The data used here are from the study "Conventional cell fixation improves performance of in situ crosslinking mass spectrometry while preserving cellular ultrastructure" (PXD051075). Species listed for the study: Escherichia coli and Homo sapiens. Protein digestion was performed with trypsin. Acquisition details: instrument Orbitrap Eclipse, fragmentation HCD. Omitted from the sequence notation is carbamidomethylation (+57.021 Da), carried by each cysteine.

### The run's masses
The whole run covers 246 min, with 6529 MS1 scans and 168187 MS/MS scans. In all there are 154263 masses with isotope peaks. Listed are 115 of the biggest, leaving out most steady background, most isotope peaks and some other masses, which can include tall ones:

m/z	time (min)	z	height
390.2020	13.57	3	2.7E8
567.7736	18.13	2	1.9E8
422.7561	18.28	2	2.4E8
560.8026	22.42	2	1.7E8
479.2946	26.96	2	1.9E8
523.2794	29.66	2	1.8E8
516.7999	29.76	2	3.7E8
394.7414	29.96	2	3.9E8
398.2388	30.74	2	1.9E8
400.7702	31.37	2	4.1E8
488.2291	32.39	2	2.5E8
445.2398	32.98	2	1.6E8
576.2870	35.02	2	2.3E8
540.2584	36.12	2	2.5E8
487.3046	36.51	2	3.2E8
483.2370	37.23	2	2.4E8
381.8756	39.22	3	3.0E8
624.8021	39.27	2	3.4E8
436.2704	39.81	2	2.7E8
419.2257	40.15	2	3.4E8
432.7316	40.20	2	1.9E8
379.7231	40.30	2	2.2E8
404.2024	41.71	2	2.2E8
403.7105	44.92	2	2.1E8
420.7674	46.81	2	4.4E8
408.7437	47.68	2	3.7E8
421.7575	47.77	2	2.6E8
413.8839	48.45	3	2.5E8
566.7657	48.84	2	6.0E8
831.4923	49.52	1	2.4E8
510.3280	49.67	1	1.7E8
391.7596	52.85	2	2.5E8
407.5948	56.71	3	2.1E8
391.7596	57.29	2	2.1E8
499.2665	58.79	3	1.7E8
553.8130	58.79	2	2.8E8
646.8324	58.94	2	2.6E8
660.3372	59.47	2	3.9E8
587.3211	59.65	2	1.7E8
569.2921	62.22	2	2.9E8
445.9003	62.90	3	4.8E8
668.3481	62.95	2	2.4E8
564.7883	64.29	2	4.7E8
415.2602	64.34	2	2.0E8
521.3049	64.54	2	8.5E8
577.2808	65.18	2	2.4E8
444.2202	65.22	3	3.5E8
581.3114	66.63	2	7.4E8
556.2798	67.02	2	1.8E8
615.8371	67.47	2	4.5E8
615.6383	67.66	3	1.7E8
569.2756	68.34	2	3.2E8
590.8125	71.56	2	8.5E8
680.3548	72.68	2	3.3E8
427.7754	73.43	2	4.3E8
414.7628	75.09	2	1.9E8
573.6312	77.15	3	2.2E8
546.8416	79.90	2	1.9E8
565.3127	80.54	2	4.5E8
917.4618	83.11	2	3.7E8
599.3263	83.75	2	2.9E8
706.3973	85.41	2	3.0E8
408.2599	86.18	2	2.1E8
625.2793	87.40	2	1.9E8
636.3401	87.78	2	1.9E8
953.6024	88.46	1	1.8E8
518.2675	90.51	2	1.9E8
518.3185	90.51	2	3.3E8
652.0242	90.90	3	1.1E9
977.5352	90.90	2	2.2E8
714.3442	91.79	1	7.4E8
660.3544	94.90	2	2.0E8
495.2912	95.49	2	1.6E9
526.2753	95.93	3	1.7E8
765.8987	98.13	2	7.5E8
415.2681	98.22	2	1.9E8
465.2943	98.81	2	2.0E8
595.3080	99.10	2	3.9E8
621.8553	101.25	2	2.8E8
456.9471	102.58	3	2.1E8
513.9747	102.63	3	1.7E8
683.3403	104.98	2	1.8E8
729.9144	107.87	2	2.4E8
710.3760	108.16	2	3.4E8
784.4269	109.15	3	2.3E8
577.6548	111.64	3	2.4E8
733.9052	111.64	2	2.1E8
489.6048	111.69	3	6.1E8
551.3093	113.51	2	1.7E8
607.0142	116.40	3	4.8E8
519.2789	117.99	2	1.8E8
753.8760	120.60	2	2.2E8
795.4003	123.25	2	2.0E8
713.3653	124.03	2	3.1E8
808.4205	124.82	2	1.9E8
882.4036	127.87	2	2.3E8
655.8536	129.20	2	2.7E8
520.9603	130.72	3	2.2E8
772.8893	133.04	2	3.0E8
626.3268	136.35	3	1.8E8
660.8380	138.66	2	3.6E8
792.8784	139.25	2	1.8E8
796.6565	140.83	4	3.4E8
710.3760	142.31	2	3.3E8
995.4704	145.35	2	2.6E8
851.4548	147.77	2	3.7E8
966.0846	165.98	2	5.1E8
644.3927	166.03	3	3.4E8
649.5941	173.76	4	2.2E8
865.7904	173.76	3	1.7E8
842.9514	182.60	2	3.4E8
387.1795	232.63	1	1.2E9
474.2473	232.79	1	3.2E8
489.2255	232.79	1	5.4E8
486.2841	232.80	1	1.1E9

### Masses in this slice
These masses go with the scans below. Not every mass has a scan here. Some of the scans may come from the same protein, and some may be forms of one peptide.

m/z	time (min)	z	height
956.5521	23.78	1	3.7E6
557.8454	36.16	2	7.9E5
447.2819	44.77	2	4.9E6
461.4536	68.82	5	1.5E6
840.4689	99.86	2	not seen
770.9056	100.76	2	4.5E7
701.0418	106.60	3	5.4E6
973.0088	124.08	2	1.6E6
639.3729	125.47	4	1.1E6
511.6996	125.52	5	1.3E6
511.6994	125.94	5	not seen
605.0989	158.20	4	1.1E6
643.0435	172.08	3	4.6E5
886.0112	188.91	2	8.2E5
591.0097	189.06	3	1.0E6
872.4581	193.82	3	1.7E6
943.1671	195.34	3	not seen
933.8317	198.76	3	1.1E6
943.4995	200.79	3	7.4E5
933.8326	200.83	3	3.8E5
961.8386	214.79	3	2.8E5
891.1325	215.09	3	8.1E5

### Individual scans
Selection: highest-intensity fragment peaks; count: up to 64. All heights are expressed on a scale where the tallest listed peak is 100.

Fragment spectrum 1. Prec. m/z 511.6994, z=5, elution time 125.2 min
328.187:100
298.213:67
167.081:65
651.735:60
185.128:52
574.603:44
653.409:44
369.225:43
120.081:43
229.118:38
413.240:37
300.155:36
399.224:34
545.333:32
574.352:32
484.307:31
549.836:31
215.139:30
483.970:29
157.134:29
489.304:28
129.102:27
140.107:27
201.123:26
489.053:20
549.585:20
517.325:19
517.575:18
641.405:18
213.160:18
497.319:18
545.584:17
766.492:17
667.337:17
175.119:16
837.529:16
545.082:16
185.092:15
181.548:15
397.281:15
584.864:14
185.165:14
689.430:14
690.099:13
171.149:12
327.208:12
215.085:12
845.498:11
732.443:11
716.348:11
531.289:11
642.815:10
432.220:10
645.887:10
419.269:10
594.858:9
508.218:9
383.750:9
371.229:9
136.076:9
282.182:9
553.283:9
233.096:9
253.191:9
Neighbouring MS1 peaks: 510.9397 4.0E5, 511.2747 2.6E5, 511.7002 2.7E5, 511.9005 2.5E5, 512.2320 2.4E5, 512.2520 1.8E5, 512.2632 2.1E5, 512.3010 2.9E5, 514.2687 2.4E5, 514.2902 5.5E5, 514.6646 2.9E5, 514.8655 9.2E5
Peptide matches: {"EMVELPLRHPALFK(prop)AIGVKPPR": "fairly confident, 85%"}
Protein: Transitional endoplasmic reticulum ATPase (VCP, P55072)
Assignments: 175.119 y(1) | 369.225 y(3) | 497.319 y(4) | 653.409 y(6) | 327.208 y(6)²⁺ | 766.492 y(7) | 383.750 y(7)²⁺ | 837.529 y(8) | 419.269 y(8)²⁺ | 584.864 y(10)²⁺ | 641.405 y(11)²⁺ | 483.970 y(13)³⁺ | 651.735 y(17)³⁺ | 689.430 y(18)³⁺ | 732.443 y(19)³⁺ | 233.096 a(2) | 282.182 internal-PAL | 120.081 Imm-F | 484.307 y(13)³⁺ 13C

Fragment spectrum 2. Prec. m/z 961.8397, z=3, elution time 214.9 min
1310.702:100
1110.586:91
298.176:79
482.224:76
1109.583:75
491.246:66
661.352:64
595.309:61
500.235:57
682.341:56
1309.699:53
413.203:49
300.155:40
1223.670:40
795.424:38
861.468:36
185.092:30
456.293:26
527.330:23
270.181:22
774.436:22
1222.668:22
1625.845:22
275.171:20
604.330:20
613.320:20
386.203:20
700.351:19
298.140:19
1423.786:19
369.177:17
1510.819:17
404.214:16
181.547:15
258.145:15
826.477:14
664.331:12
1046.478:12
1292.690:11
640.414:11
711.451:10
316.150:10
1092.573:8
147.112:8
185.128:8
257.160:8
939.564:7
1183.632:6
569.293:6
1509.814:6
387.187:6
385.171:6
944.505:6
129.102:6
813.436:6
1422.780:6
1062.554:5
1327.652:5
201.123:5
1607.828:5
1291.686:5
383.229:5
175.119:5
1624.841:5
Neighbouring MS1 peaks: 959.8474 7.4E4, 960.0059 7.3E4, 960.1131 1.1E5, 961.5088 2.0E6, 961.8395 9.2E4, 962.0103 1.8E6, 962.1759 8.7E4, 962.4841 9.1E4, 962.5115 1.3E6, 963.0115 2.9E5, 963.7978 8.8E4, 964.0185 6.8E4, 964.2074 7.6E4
Peptide matches: {"AFEEAEK(prop)NAPAIIFIDELDAIAPK(prop)R": "doubtful, 30%"}
Protein: Transitional endoplasmic reticulum ATPase (VCP, P55072), if the peptide is right
Assignments: 175.119 y(1) | 456.293 y(3) | 527.330 y(4) | 640.414 y(5) | 711.451 y(6) | 826.477 y(7) | 939.564 y(8) | 1183.632 y(10) | 1046.478 b(9) | 1327.652 b(12) | 664.331 b(12)²⁺

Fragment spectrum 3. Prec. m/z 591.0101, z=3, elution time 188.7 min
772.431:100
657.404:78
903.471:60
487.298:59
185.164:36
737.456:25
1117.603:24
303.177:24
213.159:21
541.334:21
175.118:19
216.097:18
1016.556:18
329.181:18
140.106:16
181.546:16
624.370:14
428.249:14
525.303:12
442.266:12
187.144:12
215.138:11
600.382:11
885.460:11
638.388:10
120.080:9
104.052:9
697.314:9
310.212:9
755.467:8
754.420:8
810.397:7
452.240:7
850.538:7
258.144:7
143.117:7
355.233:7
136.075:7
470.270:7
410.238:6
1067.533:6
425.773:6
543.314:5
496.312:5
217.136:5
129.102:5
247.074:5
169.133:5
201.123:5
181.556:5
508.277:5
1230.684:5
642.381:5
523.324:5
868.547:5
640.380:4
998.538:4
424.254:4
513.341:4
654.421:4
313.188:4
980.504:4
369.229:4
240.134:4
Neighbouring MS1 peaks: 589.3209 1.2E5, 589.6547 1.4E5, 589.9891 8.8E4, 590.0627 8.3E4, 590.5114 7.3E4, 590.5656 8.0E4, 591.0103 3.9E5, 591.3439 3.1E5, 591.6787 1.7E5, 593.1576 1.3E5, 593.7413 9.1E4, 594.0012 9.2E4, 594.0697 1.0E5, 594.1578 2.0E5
Peptide matches: {"IVSQLLTLMDGLK(prop)QR": "fairly confident, 90%"}
Protein: Transitional endoplasmic reticulum ATPase (VCP, P55072)
Assignments: 175.118 y(1) | 303.177 y(2) | 487.298 y(3) | 600.382 y(4) | 657.404 y(5) | 772.431 y(6) | 903.471 y(7) | 452.240 y(7)²⁺ | 1016.556 y(8) | 1117.603 y(9) | 1230.684 y(10) | 213.159 b(2) | 428.249 b(4) | 541.334 b(5) | 654.421 b(6) | 755.467 b(7) | 868.547 b(8) | 470.270 y(3)-NH3 | 640.380 y(5)-NH3 | 754.420 y(6)-H2O | 885.460 y(7)-H2O | 998.538 y(8)-H2O | 410.238 b(4)-H2O | 523.324 b(5)-H2O | 737.456 b(7)-H2O | 850.538 b(8)-H2O | 185.164 a(2) | 513.341 a(5) | 187.144 internal-LT-CO | 215.138 internal-LT | 216.097 internal-SQ | 247.074 internal-MD | 313.188 internal-K(prop)Q | 329.181 internal-SQL | 355.233 internal-QLL | 442.266 internal-SQLL | 104.052 Imm-M

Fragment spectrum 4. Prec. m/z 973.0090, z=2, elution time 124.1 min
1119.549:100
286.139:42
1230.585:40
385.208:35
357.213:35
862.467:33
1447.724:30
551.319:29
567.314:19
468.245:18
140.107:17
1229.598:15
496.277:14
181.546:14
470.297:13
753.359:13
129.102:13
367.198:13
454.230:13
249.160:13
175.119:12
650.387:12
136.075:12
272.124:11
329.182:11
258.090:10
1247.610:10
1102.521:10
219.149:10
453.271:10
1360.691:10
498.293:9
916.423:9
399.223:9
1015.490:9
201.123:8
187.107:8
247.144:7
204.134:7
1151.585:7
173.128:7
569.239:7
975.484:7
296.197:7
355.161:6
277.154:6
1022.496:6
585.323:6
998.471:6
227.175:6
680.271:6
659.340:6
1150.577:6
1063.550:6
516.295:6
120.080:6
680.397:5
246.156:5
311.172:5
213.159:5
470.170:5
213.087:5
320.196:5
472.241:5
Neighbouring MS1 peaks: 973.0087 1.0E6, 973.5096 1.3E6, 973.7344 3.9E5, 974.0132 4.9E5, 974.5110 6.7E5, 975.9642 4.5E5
Peptide matches: {"LGDVISIQPCPDVK(prop)YGK": "fairly confident, 90%"}
Protein: Transitional endoplasmic reticulum ATPase (VCP, P55072)
Assignments: 204.134 y(2) | 367.198 y(3) | 551.319 y(4) | 650.387 y(5) | 862.467 y(7) | 1022.496 y(8) | 1119.549 y(9) | 1247.610 y(10) | 1360.691 y(11) | 1447.724 y(12) | 286.139 b(3) | 385.208 b(4) | 498.293 b(5) | 585.323 b(6) | 129.102 y(1)-H2O | 187.107 y(2)-NH3 | 1102.521 y(9)-NH3 | 1229.598 y(10)-H2O | 1230.585 y(10)-NH3 | 567.314 b(6)-H2O | 680.397 b(7)-H2O | 357.213 a(4) | 470.297 a(5) | 173.128 internal-IS-CO | 201.123 internal-IS | 213.087 internal-PD | 213.159 internal-VI | 258.090 internal-PC | 272.124 internal-GDV | 311.172 internal-SIQ-H2O | 329.182 internal-SIQ | 399.223 internal-DVK(prop) | 470.170 internal-PCPD | 496.277 internal-PDVK(prop) | 569.239 internal-PCPDV | 659.340 internal-PDVK(prop)Y | 753.359 internal-PCPDVK(prop) | 136.075 Imm-Y

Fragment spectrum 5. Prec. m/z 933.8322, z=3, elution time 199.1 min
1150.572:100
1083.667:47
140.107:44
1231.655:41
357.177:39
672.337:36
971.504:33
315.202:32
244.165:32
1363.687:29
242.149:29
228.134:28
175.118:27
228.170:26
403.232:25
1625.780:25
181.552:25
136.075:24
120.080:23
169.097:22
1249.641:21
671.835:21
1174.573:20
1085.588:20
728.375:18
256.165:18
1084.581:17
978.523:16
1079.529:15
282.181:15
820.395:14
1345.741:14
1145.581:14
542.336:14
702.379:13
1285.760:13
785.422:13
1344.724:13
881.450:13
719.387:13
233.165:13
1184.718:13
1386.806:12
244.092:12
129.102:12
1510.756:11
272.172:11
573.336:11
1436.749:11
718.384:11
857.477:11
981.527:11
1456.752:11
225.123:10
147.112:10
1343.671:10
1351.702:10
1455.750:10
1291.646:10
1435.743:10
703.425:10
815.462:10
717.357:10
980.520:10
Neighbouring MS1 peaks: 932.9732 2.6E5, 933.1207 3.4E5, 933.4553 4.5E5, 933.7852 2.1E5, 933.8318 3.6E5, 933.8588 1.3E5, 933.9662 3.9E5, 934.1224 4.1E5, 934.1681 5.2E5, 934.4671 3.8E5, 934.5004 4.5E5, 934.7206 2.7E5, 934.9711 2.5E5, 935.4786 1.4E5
Peptide matches: {"K(prop)AFEEAEKNAPAIIFIDELDAIAPK": "tentative, 40%"}
Protein: Transitional endoplasmic reticulum ATPase (VCP, P55072), if the peptide is right
Assignments: 147.112 y(1) | 244.165 y(2) | 315.202 y(3) | 971.504 y(9) | 1084.581 y(10) | 1231.655 y(11) | 256.165 b(2) | 403.232 b(3) | 1174.573 b(10) | 671.835 b(12)²⁺ | 1455.750 b(13) | 728.375 b(13)²⁺ | 129.102 y(1)-H2O | 228.170 a(2) | 282.181 internal-PAI | 542.336 internal-PAIIF | 120.080 Imm-F | 1085.588 y(10) 13C | 1456.752 b(13) 13C

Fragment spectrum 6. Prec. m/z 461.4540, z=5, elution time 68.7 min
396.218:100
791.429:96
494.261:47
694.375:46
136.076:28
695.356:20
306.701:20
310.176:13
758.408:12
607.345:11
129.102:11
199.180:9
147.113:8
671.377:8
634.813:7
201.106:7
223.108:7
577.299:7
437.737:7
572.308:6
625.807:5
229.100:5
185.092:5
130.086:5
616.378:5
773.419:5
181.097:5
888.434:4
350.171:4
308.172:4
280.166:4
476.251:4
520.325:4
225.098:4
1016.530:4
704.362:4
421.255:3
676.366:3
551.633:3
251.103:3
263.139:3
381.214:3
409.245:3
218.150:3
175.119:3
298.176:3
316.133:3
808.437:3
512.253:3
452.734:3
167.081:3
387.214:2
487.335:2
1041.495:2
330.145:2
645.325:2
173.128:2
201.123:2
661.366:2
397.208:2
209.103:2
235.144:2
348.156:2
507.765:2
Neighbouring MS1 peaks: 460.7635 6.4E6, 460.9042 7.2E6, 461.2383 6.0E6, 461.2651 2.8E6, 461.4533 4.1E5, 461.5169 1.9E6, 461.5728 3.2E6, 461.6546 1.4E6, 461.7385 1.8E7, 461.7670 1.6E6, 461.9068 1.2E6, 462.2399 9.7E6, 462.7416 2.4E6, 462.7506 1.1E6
Peptide matches: {"AHVIVMAATN(deam)RPNSIDPALRR": "tentative, 45%", "AHVIVMAATNRPN(deam)SIDPALRR": "doubtful, 25%"}
Protein: Transitional endoplasmic reticulum ATPase (VCP, P55072), if the peptide is right
Assignments (top candidate): 175.119 y(1) | 306.701 y(5)²⁺ | 791.429 y(14)²⁺ | 551.633 y(15)³⁺ | 209.103 b(2) | 308.172 b(3) | 421.255 b(4) | 520.325 b(5) | 397.208 internal-IDPA

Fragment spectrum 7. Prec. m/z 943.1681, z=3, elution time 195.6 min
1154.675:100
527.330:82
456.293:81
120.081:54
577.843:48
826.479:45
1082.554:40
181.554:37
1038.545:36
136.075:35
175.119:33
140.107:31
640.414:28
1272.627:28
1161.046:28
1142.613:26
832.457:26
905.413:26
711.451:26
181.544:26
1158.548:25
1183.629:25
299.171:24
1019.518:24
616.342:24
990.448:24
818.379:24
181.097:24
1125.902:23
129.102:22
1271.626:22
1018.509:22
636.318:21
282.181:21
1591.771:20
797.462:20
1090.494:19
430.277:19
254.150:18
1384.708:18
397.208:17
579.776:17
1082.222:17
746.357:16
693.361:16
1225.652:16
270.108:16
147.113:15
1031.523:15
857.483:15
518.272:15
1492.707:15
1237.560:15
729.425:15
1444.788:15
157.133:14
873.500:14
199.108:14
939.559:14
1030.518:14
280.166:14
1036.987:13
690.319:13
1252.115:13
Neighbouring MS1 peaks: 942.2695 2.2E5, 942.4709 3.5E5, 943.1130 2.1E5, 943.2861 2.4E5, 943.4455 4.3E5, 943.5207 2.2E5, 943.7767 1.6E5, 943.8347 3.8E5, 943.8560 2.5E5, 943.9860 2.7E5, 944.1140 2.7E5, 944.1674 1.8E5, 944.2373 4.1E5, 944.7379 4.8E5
Peptide matches: {"AFEEAEKNAPAIIFIDELDAIAPK(prop)R": "fairly confident, 90%"}
Protein: Transitional endoplasmic reticulum ATPase (VCP, P55072)
Assignments: 175.119 y(1) | 456.293 y(3) | 527.330 y(4) | 640.414 y(5) | 711.451 y(6) | 826.479 y(7) | 939.559 y(8) | 1183.629 y(10) | 990.448 b(9) | 1158.548 b(11) | 579.776 b(11)²⁺ | 1271.626 b(12) | 636.318 b(12)²⁺ | 1384.708 b(13) | 282.181 internal-PAI | 120.081 Imm-F | 1272.627 b(12) 13C

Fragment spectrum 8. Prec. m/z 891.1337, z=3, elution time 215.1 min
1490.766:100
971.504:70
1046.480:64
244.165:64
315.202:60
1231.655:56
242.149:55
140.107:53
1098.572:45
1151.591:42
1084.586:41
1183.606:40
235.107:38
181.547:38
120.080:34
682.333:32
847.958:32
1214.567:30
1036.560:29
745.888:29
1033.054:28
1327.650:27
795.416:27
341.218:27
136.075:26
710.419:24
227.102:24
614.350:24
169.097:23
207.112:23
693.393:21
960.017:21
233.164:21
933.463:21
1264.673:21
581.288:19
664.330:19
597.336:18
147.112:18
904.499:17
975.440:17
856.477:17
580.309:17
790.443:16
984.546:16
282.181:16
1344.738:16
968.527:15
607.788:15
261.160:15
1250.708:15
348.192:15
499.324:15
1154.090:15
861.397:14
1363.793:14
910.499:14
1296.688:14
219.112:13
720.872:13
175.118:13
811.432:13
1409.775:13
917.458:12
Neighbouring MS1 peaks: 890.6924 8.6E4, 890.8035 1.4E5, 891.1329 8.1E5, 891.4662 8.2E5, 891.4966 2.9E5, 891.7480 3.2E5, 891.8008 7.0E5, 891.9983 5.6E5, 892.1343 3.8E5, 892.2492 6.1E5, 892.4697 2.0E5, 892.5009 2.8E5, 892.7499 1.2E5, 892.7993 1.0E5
Peptide matches: {"AFEEAEK(prop)NAPAIIFIDELDAIAPK": "leaning, 70%"}
Protein: Transitional endoplasmic reticulum ATPase (VCP, P55072), if the peptide is right
Assignments: 147.112 y(1) | 244.165 y(2) | 315.202 y(3) | 499.324 y(5) | 614.350 y(6) | 856.477 y(8) | 971.504 y(9) | 1084.586 y(10) | 1231.655 y(11) | 1344.738 y(12) | 219.112 b(2) | 861.397 b(7) | 975.440 b(8) | 1046.480 b(9) | 1214.567 b(11) | 607.788 b(11)²⁺ | 1327.650 b(12) | 664.330 b(12)²⁺ | 720.872 b(13)²⁺ | 282.181 internal-PAI | 120.080 Imm-F

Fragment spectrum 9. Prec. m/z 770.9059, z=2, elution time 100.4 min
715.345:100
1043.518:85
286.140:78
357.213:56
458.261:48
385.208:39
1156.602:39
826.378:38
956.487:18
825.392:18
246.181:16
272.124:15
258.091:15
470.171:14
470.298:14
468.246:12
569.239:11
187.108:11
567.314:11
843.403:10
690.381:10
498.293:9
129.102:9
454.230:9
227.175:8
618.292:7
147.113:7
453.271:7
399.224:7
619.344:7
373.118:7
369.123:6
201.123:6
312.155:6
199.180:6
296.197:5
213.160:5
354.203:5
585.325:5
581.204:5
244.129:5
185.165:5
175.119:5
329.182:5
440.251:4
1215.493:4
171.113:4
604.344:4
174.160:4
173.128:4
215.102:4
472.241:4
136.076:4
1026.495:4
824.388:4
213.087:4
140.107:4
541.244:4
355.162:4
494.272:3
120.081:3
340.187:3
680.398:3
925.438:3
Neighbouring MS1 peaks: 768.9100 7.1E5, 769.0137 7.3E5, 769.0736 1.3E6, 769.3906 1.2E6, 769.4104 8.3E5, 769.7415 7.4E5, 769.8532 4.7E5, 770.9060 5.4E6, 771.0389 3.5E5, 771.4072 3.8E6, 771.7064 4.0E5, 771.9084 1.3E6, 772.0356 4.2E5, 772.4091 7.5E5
Compared with scan 4, this peptide measures about 404.21 Da lighter. Shared peaks include scan 4's b(3), b(4), b(5) and b(6). Shifted by that mass: that scan's y(4) to 147.113 (y(1) here), y(5) to 246.181 (y(2) here), y(7) to 458.261 (y(4) here), y(8) to 618.292 (y(5) here), y(9) to 715.345 (y(6) here).
Peptide matches: {"LGDVISIQPCPDVK": "confident, 99%"}
Protein: Transitional endoplasmic reticulum ATPase (VCP, P55072)
Assignments: 147.113 y(1) | 246.181 y(2) | 458.261 y(4) | 618.292 y(5) | 715.345 y(6) | 843.403 y(7) | 956.487 y(8) | 1043.518 y(9) | 1156.602 y(10) | 171.113 b(2) | 286.140 b(3) | 385.208 b(4) | 498.293 b(5) | 585.325 b(6) | 129.102 y(1)-H2O | 440.251 y(4)-H2O | 825.392 y(7)-H2O | 826.378 y(7)-NH3 | 1026.495 y(9)-NH3 | 567.314 b(6)-H2O | 680.398 b(7)-H2O | 357.213 a(4) | 470.298 a(5) | 173.128 internal-IS-CO | 185.165 internal-VI-CO | 187.108 internal-DV-CO | 201.123 internal-IS | 213.087 internal-PD | 213.160 internal-VI | 215.102 internal-DV | 258.091 internal-PC | 272.124 internal-GDV | 312.155 internal-PDV | 329.182 internal-SIQ | 373.118 internal-CPD | 470.171 internal-PCPD | 569.239 internal-PCPDV

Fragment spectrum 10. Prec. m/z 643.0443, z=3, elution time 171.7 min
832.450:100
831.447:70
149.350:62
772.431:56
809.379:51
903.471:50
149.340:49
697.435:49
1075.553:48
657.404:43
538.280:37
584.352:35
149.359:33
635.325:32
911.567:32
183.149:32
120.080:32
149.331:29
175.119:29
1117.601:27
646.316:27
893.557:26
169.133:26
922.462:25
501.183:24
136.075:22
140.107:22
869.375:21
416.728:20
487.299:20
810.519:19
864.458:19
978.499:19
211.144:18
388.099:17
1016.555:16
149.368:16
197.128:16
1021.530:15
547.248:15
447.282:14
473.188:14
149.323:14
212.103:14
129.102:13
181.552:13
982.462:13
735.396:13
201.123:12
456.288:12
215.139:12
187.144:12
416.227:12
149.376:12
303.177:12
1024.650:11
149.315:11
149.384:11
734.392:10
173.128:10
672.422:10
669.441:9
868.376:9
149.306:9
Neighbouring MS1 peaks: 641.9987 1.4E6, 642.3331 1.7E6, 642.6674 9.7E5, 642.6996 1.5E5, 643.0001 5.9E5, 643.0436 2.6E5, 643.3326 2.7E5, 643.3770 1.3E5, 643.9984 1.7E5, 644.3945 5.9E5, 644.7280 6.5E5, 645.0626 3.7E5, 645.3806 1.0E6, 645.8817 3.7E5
Compared with scan 3, the neutral mass is about 156.10 Da heavier. The peaks in common include scan 3's y(1), y(2), y(3), y(5), y(6), y(7), y(8) and y(9). Moved by the same mass: scan 3's b(4) to 584.352 (b(5) here), b(5) to 697.435 (b(6) here), b(6) to 810.519 (b(7) here), b(7) to 911.567 (b(8) here), b(8) to 1024.650 (b(9) here).
Peptide matches: {"RIVSQLLTLMDGLK(prop)QR": "fairly confident, 90%"}
Protein: Transitional endoplasmic reticulum ATPase (VCP, P55072)
Assignments: 175.119 y(1) | 303.177 y(2) | 487.299 y(3) | 657.404 y(5) | 772.431 y(6) | 903.471 y(7) | 1016.555 y(8) | 1117.601 y(9) | 456.288 b(4) | 584.352 b(5) | 697.435 b(6) | 810.519 b(7) | 911.567 b(8) | 1024.650 b(9) | 893.557 b(8)-H2O | 447.282 b(8)-H2O²⁺ | 669.441 a(6)

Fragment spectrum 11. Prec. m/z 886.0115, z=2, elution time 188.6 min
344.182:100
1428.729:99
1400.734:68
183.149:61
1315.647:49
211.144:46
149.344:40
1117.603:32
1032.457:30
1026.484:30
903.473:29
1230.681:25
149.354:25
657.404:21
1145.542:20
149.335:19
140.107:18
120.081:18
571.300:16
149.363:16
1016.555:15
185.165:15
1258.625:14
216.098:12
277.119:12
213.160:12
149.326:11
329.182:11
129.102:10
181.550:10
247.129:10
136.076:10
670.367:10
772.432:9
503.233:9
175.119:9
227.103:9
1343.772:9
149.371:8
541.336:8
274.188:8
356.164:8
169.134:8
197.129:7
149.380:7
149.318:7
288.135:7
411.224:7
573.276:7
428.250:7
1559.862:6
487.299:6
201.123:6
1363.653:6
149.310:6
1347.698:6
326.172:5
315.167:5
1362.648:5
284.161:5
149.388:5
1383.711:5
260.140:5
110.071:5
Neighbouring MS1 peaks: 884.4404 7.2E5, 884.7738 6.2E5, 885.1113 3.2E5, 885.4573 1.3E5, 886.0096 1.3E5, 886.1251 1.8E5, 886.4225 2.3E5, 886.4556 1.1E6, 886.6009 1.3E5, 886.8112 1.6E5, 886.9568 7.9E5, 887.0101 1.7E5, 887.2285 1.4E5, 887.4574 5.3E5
Same neutral mass as scan 3, at another charge and at about the same time. Shared peaks include scan 3's y(1), y(3), y(5), y(6), y(7), y(8), y(9) and y(10).
Peptide matches: {"IVSQLLTLMDGLK(prop)QR": "fairly confident, 90%"}
Protein: Transitional endoplasmic reticulum ATPase (VCP, P55072)
Assignments: 175.119 y(1) | 487.299 y(3) | 657.404 y(5) | 772.432 y(6) | 903.473 y(7) | 1016.555 y(8) | 1117.603 y(9) | 1230.681 y(10) | 1343.772 y(11) | 213.160 b(2) | 428.250 b(4) | 541.336 b(5) | 411.224 b(4)-NH3 | 185.165 a(2)

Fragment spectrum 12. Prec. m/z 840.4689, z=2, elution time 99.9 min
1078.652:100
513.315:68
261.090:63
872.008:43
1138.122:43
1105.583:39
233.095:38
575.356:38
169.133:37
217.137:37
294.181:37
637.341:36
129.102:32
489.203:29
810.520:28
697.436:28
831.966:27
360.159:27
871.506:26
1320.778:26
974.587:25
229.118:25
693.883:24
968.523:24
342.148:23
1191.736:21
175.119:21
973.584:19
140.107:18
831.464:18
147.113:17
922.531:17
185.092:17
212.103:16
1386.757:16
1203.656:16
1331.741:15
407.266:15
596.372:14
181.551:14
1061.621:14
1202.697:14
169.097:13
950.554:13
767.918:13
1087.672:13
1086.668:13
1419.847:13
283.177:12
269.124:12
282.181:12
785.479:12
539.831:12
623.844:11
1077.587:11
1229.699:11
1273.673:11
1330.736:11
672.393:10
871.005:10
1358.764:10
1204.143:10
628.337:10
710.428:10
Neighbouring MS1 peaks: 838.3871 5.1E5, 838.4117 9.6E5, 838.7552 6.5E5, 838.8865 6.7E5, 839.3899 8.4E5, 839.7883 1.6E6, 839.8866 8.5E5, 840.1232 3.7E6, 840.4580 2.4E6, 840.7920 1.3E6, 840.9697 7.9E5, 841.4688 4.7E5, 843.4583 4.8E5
Peptide matches: {"EMVELPLRHPALFK": "confident, 98%"}
Protein: Transitional endoplasmic reticulum ATPase (VCP, P55072)
Assignments: 147.113 y(1) | 294.181 y(2) | 407.266 y(3) | 575.356 y(5) | 1078.652 y(9) | 539.831 y(9)²⁺ | 1191.736 y(10) | 596.372 y(10)²⁺ | 1320.778 y(11) | 1419.847 y(12) | 710.428 y(12)²⁺ | 261.090 b(2) | 360.159 b(3) | 489.203 b(4) | 968.523 b(8) | 1105.583 b(9) | 1273.673 b(11) | 637.341 b(11)²⁺ | 1386.757 b(12) | 693.883 b(12)²⁺ | 129.102 y(1)-H2O | 1061.621 y(9)-NH3 | 342.148 b(3)-H2O | 628.337 b(11)-H2O²⁺ | 233.095 a(2) | 1077.587 a(9) | 1358.764 a(12) | 831.464 p-H2O²⁺ | 169.097 internal-PA | 229.118 internal-VE | 282.181 internal-PAL | 672.393 internal-PLRHPA | 831.966 p-H2O²⁺ 13C

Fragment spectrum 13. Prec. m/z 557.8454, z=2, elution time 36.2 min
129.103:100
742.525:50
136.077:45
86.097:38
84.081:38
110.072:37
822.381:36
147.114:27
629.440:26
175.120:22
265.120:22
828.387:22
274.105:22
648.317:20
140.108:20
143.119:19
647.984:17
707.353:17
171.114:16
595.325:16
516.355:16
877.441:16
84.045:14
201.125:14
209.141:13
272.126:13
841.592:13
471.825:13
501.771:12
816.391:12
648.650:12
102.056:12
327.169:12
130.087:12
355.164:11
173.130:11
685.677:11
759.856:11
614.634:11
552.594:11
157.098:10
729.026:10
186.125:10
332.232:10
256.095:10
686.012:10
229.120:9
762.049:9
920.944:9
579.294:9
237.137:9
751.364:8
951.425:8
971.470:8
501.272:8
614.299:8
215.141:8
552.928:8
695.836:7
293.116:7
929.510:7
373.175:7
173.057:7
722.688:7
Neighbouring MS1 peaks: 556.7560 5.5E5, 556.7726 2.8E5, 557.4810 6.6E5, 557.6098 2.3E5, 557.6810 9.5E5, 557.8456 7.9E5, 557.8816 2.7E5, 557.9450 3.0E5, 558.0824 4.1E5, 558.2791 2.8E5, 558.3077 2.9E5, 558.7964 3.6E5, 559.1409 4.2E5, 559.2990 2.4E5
Peptide matches: {"GDTVLLK(prop)GKK": "fairly confident, 85%"}
Protein: Transitional endoplasmic reticulum ATPase (VCP, P55072)
Assignments: 147.114 y(1) | 332.232 y(3) | 516.355 y(4) | 629.440 y(5) | 742.525 y(6) | 841.592 y(7) | 471.825 y(8)²⁺ | 173.057 b(2) | 274.105 b(3) | 373.175 b(4) | 129.103 y(1)-H2O | 130.087 y(1)-NH3 | 256.095 b(3)-H2O | 355.164 b(4)-H2O | 84.081 Imm-K-NH3 | 86.097 Imm-L/I

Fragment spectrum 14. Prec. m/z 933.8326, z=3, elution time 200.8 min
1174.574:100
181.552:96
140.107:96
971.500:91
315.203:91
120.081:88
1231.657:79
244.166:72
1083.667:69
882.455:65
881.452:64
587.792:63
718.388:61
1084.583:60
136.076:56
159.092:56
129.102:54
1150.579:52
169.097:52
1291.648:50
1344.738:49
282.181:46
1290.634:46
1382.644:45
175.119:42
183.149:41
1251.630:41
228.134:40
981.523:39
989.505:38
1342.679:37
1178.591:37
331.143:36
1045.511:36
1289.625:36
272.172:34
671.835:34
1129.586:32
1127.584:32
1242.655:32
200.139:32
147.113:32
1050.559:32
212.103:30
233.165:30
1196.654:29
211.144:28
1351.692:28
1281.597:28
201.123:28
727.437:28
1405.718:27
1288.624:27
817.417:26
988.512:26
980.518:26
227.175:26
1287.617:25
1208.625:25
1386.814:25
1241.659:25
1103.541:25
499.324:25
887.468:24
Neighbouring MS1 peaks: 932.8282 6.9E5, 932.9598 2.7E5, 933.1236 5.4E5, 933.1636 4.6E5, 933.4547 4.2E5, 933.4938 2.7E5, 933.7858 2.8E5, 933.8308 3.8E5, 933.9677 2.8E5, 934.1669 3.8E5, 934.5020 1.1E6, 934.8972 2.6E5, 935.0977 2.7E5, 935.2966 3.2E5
Peptide matches: {"KAFEEAEK(prop)NAPAIIFIDELDAIAPK": "fairly confident, 85%", "K(prop)AFEEAEKNAPAIIFIDELDAIAPK": "doubtful, 5%"}
Protein: Transitional endoplasmic reticulum ATPase (VCP, P55072)
Assignments (top candidate): 147.113 y(1) | 244.166 y(2) | 315.203 y(3) | 499.324 y(5) | 727.437 y(7) | 971.500 y(9) | 1084.583 y(10) | 1231.657 y(11) | 1344.738 y(12) | 200.139 b(2) | 989.505 b(8) | 1103.541 b(9) | 1174.574 b(10) | 587.792 b(10)²⁺ | 1342.679 b(12) | 671.835 b(12)²⁺ | 129.102 y(1)-H2O | 282.181 internal-PAI | 120.081 Imm-F

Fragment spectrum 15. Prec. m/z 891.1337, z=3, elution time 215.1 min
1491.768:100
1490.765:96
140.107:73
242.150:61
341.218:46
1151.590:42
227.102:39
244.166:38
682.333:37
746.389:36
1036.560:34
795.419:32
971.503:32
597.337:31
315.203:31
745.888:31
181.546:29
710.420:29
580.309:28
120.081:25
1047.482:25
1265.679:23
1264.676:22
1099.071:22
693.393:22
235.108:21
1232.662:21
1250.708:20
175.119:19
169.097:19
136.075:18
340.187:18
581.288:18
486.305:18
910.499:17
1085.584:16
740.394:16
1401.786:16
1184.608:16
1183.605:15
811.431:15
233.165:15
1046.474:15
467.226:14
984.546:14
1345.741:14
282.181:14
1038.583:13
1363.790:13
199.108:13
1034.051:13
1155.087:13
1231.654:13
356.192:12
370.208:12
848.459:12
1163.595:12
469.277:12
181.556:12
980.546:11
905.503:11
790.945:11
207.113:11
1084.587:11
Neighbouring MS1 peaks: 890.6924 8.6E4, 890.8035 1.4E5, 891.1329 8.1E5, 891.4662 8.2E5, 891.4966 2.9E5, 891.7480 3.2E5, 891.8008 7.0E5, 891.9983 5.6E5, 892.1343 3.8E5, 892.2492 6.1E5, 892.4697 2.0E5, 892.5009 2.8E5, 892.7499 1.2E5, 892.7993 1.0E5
Peptide matches: {"AFEEAEK(prop)NAPAIIFIDELDAIAPK": "doubtful, 35%"}
Protein: Transitional endoplasmic reticulum ATPase (VCP, P55072), if the peptide is right
Assignments: 244.166 y(2) | 315.203 y(3) | 971.503 y(9) | 1084.587 y(10) | 1231.654 y(11) | 1046.474 b(9) | 120.081 Imm-F

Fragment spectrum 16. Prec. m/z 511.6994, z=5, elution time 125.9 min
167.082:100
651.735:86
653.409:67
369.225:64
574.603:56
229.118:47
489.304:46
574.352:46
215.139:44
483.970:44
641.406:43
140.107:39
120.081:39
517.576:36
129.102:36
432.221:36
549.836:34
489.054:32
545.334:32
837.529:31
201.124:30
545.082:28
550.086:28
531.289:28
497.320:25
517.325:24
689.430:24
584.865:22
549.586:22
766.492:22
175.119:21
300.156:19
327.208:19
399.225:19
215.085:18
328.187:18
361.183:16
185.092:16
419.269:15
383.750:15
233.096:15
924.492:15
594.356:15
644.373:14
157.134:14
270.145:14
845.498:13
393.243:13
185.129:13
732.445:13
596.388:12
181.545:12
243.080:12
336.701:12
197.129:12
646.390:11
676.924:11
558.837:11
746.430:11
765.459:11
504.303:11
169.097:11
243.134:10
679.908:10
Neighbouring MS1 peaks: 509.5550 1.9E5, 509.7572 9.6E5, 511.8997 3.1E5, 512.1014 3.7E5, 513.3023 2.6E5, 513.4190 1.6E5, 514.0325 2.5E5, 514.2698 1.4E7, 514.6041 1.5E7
The same precursor as scan 1. Recurring here: scan 1's y(8), y(8)²⁺, y(10)²⁺, y(11)²⁺, y(13)³⁺, y(17)³⁺, y(18)³⁺ and y(19)³⁺.
Peptide matches: {"EMVELPLRHPALFK(prop)AIGVKPPR": "fairly confident, 85%"}
Protein: Transitional endoplasmic reticulum ATPase (VCP, P55072)
Assignments: 175.119 y(1) | 369.225 y(3) | 497.320 y(4) | 596.388 y(5) | 653.409 y(6) | 327.208 y(6)²⁺ | 766.492 y(7) | 383.750 y(7)²⁺ | 837.529 y(8) | 419.269 y(8)²⁺ | 584.865 y(10)²⁺ | 641.406 y(11)²⁺ | 676.924 y(12)²⁺ | 483.970 y(13)³⁺ | 651.735 y(17)³⁺ | 689.430 y(18)³⁺ | 732.445 y(19)³⁺ | 243.080 b(2)-H2O | 233.096 a(2) | 504.303 internal-PLRH | 120.081 Imm-F

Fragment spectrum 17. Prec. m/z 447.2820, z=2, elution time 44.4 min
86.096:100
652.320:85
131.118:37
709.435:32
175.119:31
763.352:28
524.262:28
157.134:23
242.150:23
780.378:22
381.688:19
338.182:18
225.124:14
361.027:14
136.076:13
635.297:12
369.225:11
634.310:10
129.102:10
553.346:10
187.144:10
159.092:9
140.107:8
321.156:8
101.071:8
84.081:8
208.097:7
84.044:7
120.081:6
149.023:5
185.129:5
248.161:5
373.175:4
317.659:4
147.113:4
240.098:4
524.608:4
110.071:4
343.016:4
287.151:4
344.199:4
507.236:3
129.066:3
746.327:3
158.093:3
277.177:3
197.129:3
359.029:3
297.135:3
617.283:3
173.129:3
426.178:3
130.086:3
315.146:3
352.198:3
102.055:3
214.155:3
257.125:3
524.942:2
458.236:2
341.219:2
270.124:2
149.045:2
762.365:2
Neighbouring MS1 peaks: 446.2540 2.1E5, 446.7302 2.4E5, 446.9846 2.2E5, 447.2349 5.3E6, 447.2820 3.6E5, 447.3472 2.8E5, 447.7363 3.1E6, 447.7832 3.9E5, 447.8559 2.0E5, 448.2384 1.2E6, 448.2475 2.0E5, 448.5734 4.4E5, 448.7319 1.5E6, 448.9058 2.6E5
Peptide matches: {"AIGVK(prop)PPR": "fairly confident, 90%"}
Protein: Transitional endoplasmic reticulum ATPase (VCP, P55072)
Assignments: 175.119 y(1) | 369.225 y(3) | 553.346 y(4) | 277.177 y(4)²⁺ | 709.435 y(6) | 185.129 b(2) | 242.150 b(3) | 341.219 b(4) | 158.093 y(1)-NH3 | 352.198 y(3)-NH3 | 157.134 a(2) | 214.155 a(3) | 86.096 Imm-L/I

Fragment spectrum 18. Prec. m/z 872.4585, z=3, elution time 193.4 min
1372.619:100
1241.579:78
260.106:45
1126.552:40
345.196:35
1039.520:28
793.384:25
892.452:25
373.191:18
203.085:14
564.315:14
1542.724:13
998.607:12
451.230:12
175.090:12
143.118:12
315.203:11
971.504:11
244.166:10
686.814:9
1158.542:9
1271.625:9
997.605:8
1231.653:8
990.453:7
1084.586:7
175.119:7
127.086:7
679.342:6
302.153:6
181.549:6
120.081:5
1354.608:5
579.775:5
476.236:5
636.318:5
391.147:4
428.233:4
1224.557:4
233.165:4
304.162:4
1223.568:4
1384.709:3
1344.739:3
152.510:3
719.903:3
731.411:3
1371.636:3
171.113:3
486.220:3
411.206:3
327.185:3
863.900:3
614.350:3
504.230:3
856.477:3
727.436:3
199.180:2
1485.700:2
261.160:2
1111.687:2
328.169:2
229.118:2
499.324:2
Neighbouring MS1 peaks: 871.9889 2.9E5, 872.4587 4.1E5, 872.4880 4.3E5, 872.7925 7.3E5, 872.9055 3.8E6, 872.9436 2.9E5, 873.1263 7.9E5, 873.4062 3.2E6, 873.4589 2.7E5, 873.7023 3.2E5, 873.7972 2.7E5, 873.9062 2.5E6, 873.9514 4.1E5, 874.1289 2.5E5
Against scan 14, this peptide measures about 184.12 Da lighter. Shared peaks include that scan's y(2), y(3), y(5), y(7), y(9), y(10), y(11) and y(12). Moved by the same mass, divided by the ion's charge: that scan's b(10) to 990.453 (b(9) here), b(12) to 1158.542 (b(11) here), b(12)²⁺ to 579.775 (b(11)²⁺ here).
Peptide matches: {"AFEEAEKNAPAIIFIDELDAIAPK": "fairly confident, 90%"}
Protein: Transitional endoplasmic reticulum ATPase (VCP, P55072)
Assignments: 244.166 y(2) | 315.203 y(3) | 499.324 y(5) | 614.350 y(6) | 727.436 y(7) | 856.477 y(8) | 971.504 y(9) | 1084.586 y(10) | 1231.653 y(11) | 1344.739 y(12) | 990.453 b(9) | 1158.542 b(11) | 579.775 b(11)²⁺ | 1271.625 b(12) | 636.318 b(12)²⁺ | 1384.709 b(13) | 120.081 Imm-F

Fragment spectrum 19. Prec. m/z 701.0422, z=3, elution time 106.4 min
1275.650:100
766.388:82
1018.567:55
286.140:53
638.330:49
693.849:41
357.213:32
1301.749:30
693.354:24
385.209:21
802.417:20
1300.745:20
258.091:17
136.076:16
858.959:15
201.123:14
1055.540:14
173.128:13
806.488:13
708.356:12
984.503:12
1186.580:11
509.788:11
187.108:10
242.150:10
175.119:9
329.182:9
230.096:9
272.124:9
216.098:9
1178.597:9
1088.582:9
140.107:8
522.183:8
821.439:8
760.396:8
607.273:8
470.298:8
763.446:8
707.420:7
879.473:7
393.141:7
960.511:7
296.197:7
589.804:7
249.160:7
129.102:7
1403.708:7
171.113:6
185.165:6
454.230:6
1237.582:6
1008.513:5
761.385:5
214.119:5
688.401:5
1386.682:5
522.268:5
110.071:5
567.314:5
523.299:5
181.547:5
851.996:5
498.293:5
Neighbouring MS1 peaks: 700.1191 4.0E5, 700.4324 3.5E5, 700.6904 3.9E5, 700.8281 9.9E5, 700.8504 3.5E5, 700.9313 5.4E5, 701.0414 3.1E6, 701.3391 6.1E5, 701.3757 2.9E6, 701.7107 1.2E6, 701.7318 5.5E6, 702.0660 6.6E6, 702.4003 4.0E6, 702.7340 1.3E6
Compared with scan 4, the neutral mass is about 156.10 Da heavier. Recurring here: scan 4's b(3), b(4) and b(5). Moved by the same mass: scan 4's y(3) to 523.299 (y(4) here), y(4) to 707.420 (y(5) here), y(5) to 806.488 (y(6) here), y(7) to 1018.567 (y(8) here), y(8) to 1178.597 (y(9) here).
Peptide matches: {"LGDVISIQPCPDVK(prop)YGKR": "fairly confident, 85%", "LGDVISIQPCPDVKYGK(prop)R": "doubtful, 5%"}
Protein: Transitional endoplasmic reticulum ATPase (VCP, P55072)
Assignments (top candidate): 175.119 y(1) | 523.299 y(4) | 707.420 y(5) | 806.488 y(6) | 1018.567 y(8) | 509.788 y(8)²⁺ | 1178.597 y(9) | 589.804 y(9)²⁺ | 1275.650 y(10) | 638.330 y(10)²⁺ | 1403.708 y(11) | 802.417 y(13)²⁺ | 858.959 y(14)²⁺ | 171.113 b(2) | 286.140 b(3) | 385.209 b(4) | 498.293 b(5) | 1386.682 y(11)-NH3 | 693.354 y(11)-H2O²⁺ | 693.849 y(11)-NH3²⁺ | 567.314 b(6)-H2O | 357.213 a(4) | 470.298 a(5) | 173.128 internal-IS-CO | 201.123 internal-IS | 230.096 internal-PC-CO | 242.150 internal-IQ | 258.091 internal-PC | 272.124 internal-GDV | 329.182 internal-SIQ | 136.076 Imm-Y

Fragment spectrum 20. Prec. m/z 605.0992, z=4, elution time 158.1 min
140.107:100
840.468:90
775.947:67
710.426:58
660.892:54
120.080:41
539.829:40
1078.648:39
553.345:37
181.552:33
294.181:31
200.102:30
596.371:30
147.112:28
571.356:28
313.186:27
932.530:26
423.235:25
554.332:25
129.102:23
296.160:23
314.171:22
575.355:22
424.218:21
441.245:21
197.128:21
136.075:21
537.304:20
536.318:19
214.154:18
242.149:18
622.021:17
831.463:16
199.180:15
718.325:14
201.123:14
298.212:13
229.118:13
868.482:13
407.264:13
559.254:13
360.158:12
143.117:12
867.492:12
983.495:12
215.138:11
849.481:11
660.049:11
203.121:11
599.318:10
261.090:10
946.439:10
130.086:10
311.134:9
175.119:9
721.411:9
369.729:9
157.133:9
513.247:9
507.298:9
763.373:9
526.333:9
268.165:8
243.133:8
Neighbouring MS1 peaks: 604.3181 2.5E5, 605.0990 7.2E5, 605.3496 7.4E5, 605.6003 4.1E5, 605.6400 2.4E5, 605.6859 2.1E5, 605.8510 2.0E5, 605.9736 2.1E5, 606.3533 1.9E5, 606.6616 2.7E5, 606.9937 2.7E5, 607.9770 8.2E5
Relative to scan 12, the neutral mass is about 737.44 Da heavier. Shared peaks include scan 12's y(1), y(2), y(3), y(5), y(9), y(9)²⁺, y(10)²⁺ and y(12)²⁺.
Peptide matches: {"QLAQIK(prop)EMVELPLRHPALFK": "fairly confident, 90%"}
Protein: Transitional endoplasmic reticulum ATPase (VCP, P55072)
Assignments: 147.112 y(1) | 294.181 y(2) | 407.264 y(3) | 575.355 y(5) | 1078.648 y(9) | 539.829 y(9)²⁺ | 596.371 y(10)²⁺ | 660.892 y(11)²⁺ | 710.426 y(12)²⁺ | 775.947 y(13)²⁺ | 840.468 y(14)²⁺ | 932.530 y(15)²⁺ | 622.021 y(15)³⁺ | 242.149 b(2) | 313.186 b(3) | 441.245 b(4) | 554.332 b(5) | 369.729 b(6)²⁺ | 867.492 b(7) | 129.102 y(1)-H2O | 130.086 y(1)-NH3 | 831.463 y(14)-H2O²⁺ | 296.160 b(3)-NH3 | 423.235 b(4)-H2O | 424.218 b(4)-NH3 | 536.318 b(5)-H2O | 537.304 b(5)-NH3 | 849.481 b(7)-H2O | 214.154 a(2) | 526.333 a(5) | 200.102 internal-AQ | 201.123 internal-VE-CO | 215.138 internal-EL-CO | 229.118 internal-VE | 243.133 internal-EL | 261.090 internal-EM | 298.212 internal-IK(prop) | 314.171 internal-K(prop)E | 360.158 internal-EMV | 120.080 Imm-F

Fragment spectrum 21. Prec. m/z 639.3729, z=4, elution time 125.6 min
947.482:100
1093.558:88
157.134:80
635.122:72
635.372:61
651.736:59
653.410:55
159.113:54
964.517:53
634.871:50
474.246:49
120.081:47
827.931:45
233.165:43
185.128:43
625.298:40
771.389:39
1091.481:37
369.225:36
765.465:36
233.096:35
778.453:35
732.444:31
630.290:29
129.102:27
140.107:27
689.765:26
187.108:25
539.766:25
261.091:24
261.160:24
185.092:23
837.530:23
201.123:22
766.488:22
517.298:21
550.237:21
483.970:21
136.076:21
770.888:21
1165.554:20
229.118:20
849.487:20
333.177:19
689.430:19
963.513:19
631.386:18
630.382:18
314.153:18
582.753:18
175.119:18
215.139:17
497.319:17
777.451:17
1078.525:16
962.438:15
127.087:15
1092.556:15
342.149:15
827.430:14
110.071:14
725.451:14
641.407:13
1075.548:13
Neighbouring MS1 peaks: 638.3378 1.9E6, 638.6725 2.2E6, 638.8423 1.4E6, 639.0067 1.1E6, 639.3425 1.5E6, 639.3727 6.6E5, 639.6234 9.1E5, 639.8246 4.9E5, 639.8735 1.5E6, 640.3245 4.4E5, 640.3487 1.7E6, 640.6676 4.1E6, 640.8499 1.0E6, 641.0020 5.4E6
The same neutral mass as scan 1, in a different charge state and at about the same time. Recurring here: scan 1's y(6), y(7), y(8), y(11)²⁺, y(13)³⁺, y(17)³⁺, y(18)³⁺ and y(19)³⁺.
Peptide matches: {"EMVELPLRHPALFK(prop)AIGVKPPR": "leaning, 80%"}
Protein: Transitional endoplasmic reticulum ATPase (VCP, P55072), if the peptide is right
Assignments: 175.119 y(1) | 369.225 y(3) | 497.319 y(4) | 653.410 y(6) | 766.488 y(7) | 837.530 y(8) | 641.407 y(11)²⁺ | 725.451 y(13)²⁺ | 483.970 y(13)³⁺ | 651.736 y(17)³⁺ | 689.430 y(18)³⁺ | 732.444 y(19)³⁺ | 765.465 y(20)³⁺ | 261.091 b(2) | 342.149 b(3)-H2O | 233.096 a(2) | 634.871 p-H2O⁴⁺ | 635.122 p-NH3⁴⁺ | 110.071 Imm-H | 120.081 Imm-F | 635.372 p-NH3⁴⁺ 13C | 689.765 y(18)³⁺ 13C

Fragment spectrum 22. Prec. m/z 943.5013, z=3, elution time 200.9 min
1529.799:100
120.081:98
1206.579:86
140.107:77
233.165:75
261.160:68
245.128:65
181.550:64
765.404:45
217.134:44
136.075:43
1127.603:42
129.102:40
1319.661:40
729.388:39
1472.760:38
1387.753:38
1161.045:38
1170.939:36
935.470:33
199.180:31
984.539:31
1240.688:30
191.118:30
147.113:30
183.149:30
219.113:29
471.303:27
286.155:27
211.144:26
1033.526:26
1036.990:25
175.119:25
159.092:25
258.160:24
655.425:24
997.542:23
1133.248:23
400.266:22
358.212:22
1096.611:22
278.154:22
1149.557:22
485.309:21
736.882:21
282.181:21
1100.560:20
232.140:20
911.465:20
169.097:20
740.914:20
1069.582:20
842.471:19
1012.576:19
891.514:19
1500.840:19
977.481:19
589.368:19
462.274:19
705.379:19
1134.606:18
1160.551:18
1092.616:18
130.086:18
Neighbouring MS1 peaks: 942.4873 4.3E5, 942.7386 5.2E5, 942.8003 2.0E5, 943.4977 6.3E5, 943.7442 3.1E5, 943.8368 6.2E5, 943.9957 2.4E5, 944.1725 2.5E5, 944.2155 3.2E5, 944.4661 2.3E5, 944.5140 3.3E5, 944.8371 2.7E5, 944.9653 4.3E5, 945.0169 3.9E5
Peptide matches: {"AFEEAEK(prop)NAPAIIFIDELDAIAPKR at M+1": "tentative, 40%"}
Protein: Transitional endoplasmic reticulum ATPase (VCP, P55072), if the peptide is right
Assignments: 175.119 y(1) | 400.266 y(3) | 471.303 y(4) | 655.425 y(6) | 1012.576 y(9) | 1127.603 y(10) | 1240.688 y(11) | 1387.753 y(12) | 1500.840 y(13) | 891.514 y(16)²⁺ | 219.113 b(2) | 191.118 a(2) | 282.181 internal-PAI | 120.081 Imm-F

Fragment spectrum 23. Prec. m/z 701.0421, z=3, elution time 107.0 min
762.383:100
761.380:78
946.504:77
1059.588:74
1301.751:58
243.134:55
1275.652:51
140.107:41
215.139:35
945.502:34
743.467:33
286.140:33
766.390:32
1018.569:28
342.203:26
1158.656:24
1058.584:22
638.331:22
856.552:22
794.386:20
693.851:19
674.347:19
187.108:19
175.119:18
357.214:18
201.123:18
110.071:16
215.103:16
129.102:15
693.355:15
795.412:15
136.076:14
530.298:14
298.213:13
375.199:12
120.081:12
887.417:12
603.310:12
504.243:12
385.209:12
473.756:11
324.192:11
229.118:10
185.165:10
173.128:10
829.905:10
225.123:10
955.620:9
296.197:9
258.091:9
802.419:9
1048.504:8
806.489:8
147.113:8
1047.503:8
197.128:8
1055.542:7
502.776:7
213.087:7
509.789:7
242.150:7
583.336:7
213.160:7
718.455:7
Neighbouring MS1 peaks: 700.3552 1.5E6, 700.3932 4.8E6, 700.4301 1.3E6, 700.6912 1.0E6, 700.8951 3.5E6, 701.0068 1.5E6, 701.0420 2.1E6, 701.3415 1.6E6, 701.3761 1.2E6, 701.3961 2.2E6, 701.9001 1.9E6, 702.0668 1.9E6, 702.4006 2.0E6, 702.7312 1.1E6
Peptide matches: {"LGDVISIQPCPDVKYGK(prop)R": "doubtful, 25%", "LGDVISIQPCPDVK(prop)YGKR": "doubtful, 15%"}
Protein: Transitional endoplasmic reticulum ATPase (VCP, P55072), if the peptide is right
Assignments (top candidate): 175.119 y(1) | 806.489 y(6) | 1018.569 y(8) | 509.789 y(8)²⁺ | 1275.652 y(10) | 638.331 y(10)²⁺ | 802.419 y(13)²⁺ | 286.140 b(3) | 385.209 b(4) | 693.355 y(11)-H2O²⁺ | 693.851 y(11)-NH3²⁺ | 357.214 a(4) | 136.076 Imm-Y

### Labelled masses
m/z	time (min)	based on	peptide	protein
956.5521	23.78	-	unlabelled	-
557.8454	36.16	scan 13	GDTVLLK(prop)GKK	VCP
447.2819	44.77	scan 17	AIGVK(prop)PPR	VCP
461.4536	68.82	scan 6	AHVIVMAATN(deam)RPNSIDPALRR (only a guess)	VCP, if the peptide is right
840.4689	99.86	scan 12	EMVELPLRHPALFK	VCP
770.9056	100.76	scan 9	LGDVISIQPCPDVK	VCP
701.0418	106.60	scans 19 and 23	LGDVISIQPCPDVK(prop)YGKR (site uncertain)	VCP
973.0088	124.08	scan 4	LGDVISIQPCPDVK(prop)YGK	VCP
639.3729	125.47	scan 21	EMVELPLRHPALFK(prop)AIGVKPPR (uncertain)	VCP, if the peptide is right
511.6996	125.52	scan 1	EMVELPLRHPALFK(prop)AIGVKPPR	VCP
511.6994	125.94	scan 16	EMVELPLRHPALFK(prop)AIGVKPPR	VCP
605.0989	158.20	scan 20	QLAQIK(prop)EMVELPLRHPALFK	VCP
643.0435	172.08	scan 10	RIVSQLLTLMDGLK(prop)QR	VCP
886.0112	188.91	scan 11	IVSQLLTLMDGLK(prop)QR	VCP
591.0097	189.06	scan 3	IVSQLLTLMDGLK(prop)QR	VCP
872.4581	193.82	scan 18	AFEEAEKNAPAIIFIDELDAIAPK	VCP
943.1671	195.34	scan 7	AFEEAEKNAPAIIFIDELDAIAPK(prop)R	VCP
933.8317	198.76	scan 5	K(prop)AFEEAEKNAPAIIFIDELDAIAPK (only a guess)	VCP, if the peptide is right
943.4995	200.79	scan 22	AFEEAEK(prop)NAPAIIFIDELDAIAPKR at M+1 (only a guess)	VCP, if the peptide is right
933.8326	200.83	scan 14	KAFEEAEK(prop)NAPAIIFIDELDAIAPK (site uncertain)	VCP
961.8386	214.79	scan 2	AFEEAEK(prop)NAPAIIFIDELDAIAPK(prop)R (only a guess)	VCP, if the peptide is right
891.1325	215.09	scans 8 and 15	AFEEAEK(prop)NAPAIIFIDELDAIAPK (uncertain)	VCP, if the peptide is right

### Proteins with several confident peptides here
- Scans 1, 3, 4, 7, 9, 10, 11, 12, 13, 14, 16, 17, 18, 19 and 20: 13 peptides of Transitional endoplasmic reticulum ATPase (VCP, P55072). These scans cover residues 54-63, 96-113, 212-239, 288-313 and 323-338 of its 806 residues. Scans 2, 5, 6, 8, 15, 21, 22 and 23 may belong here too.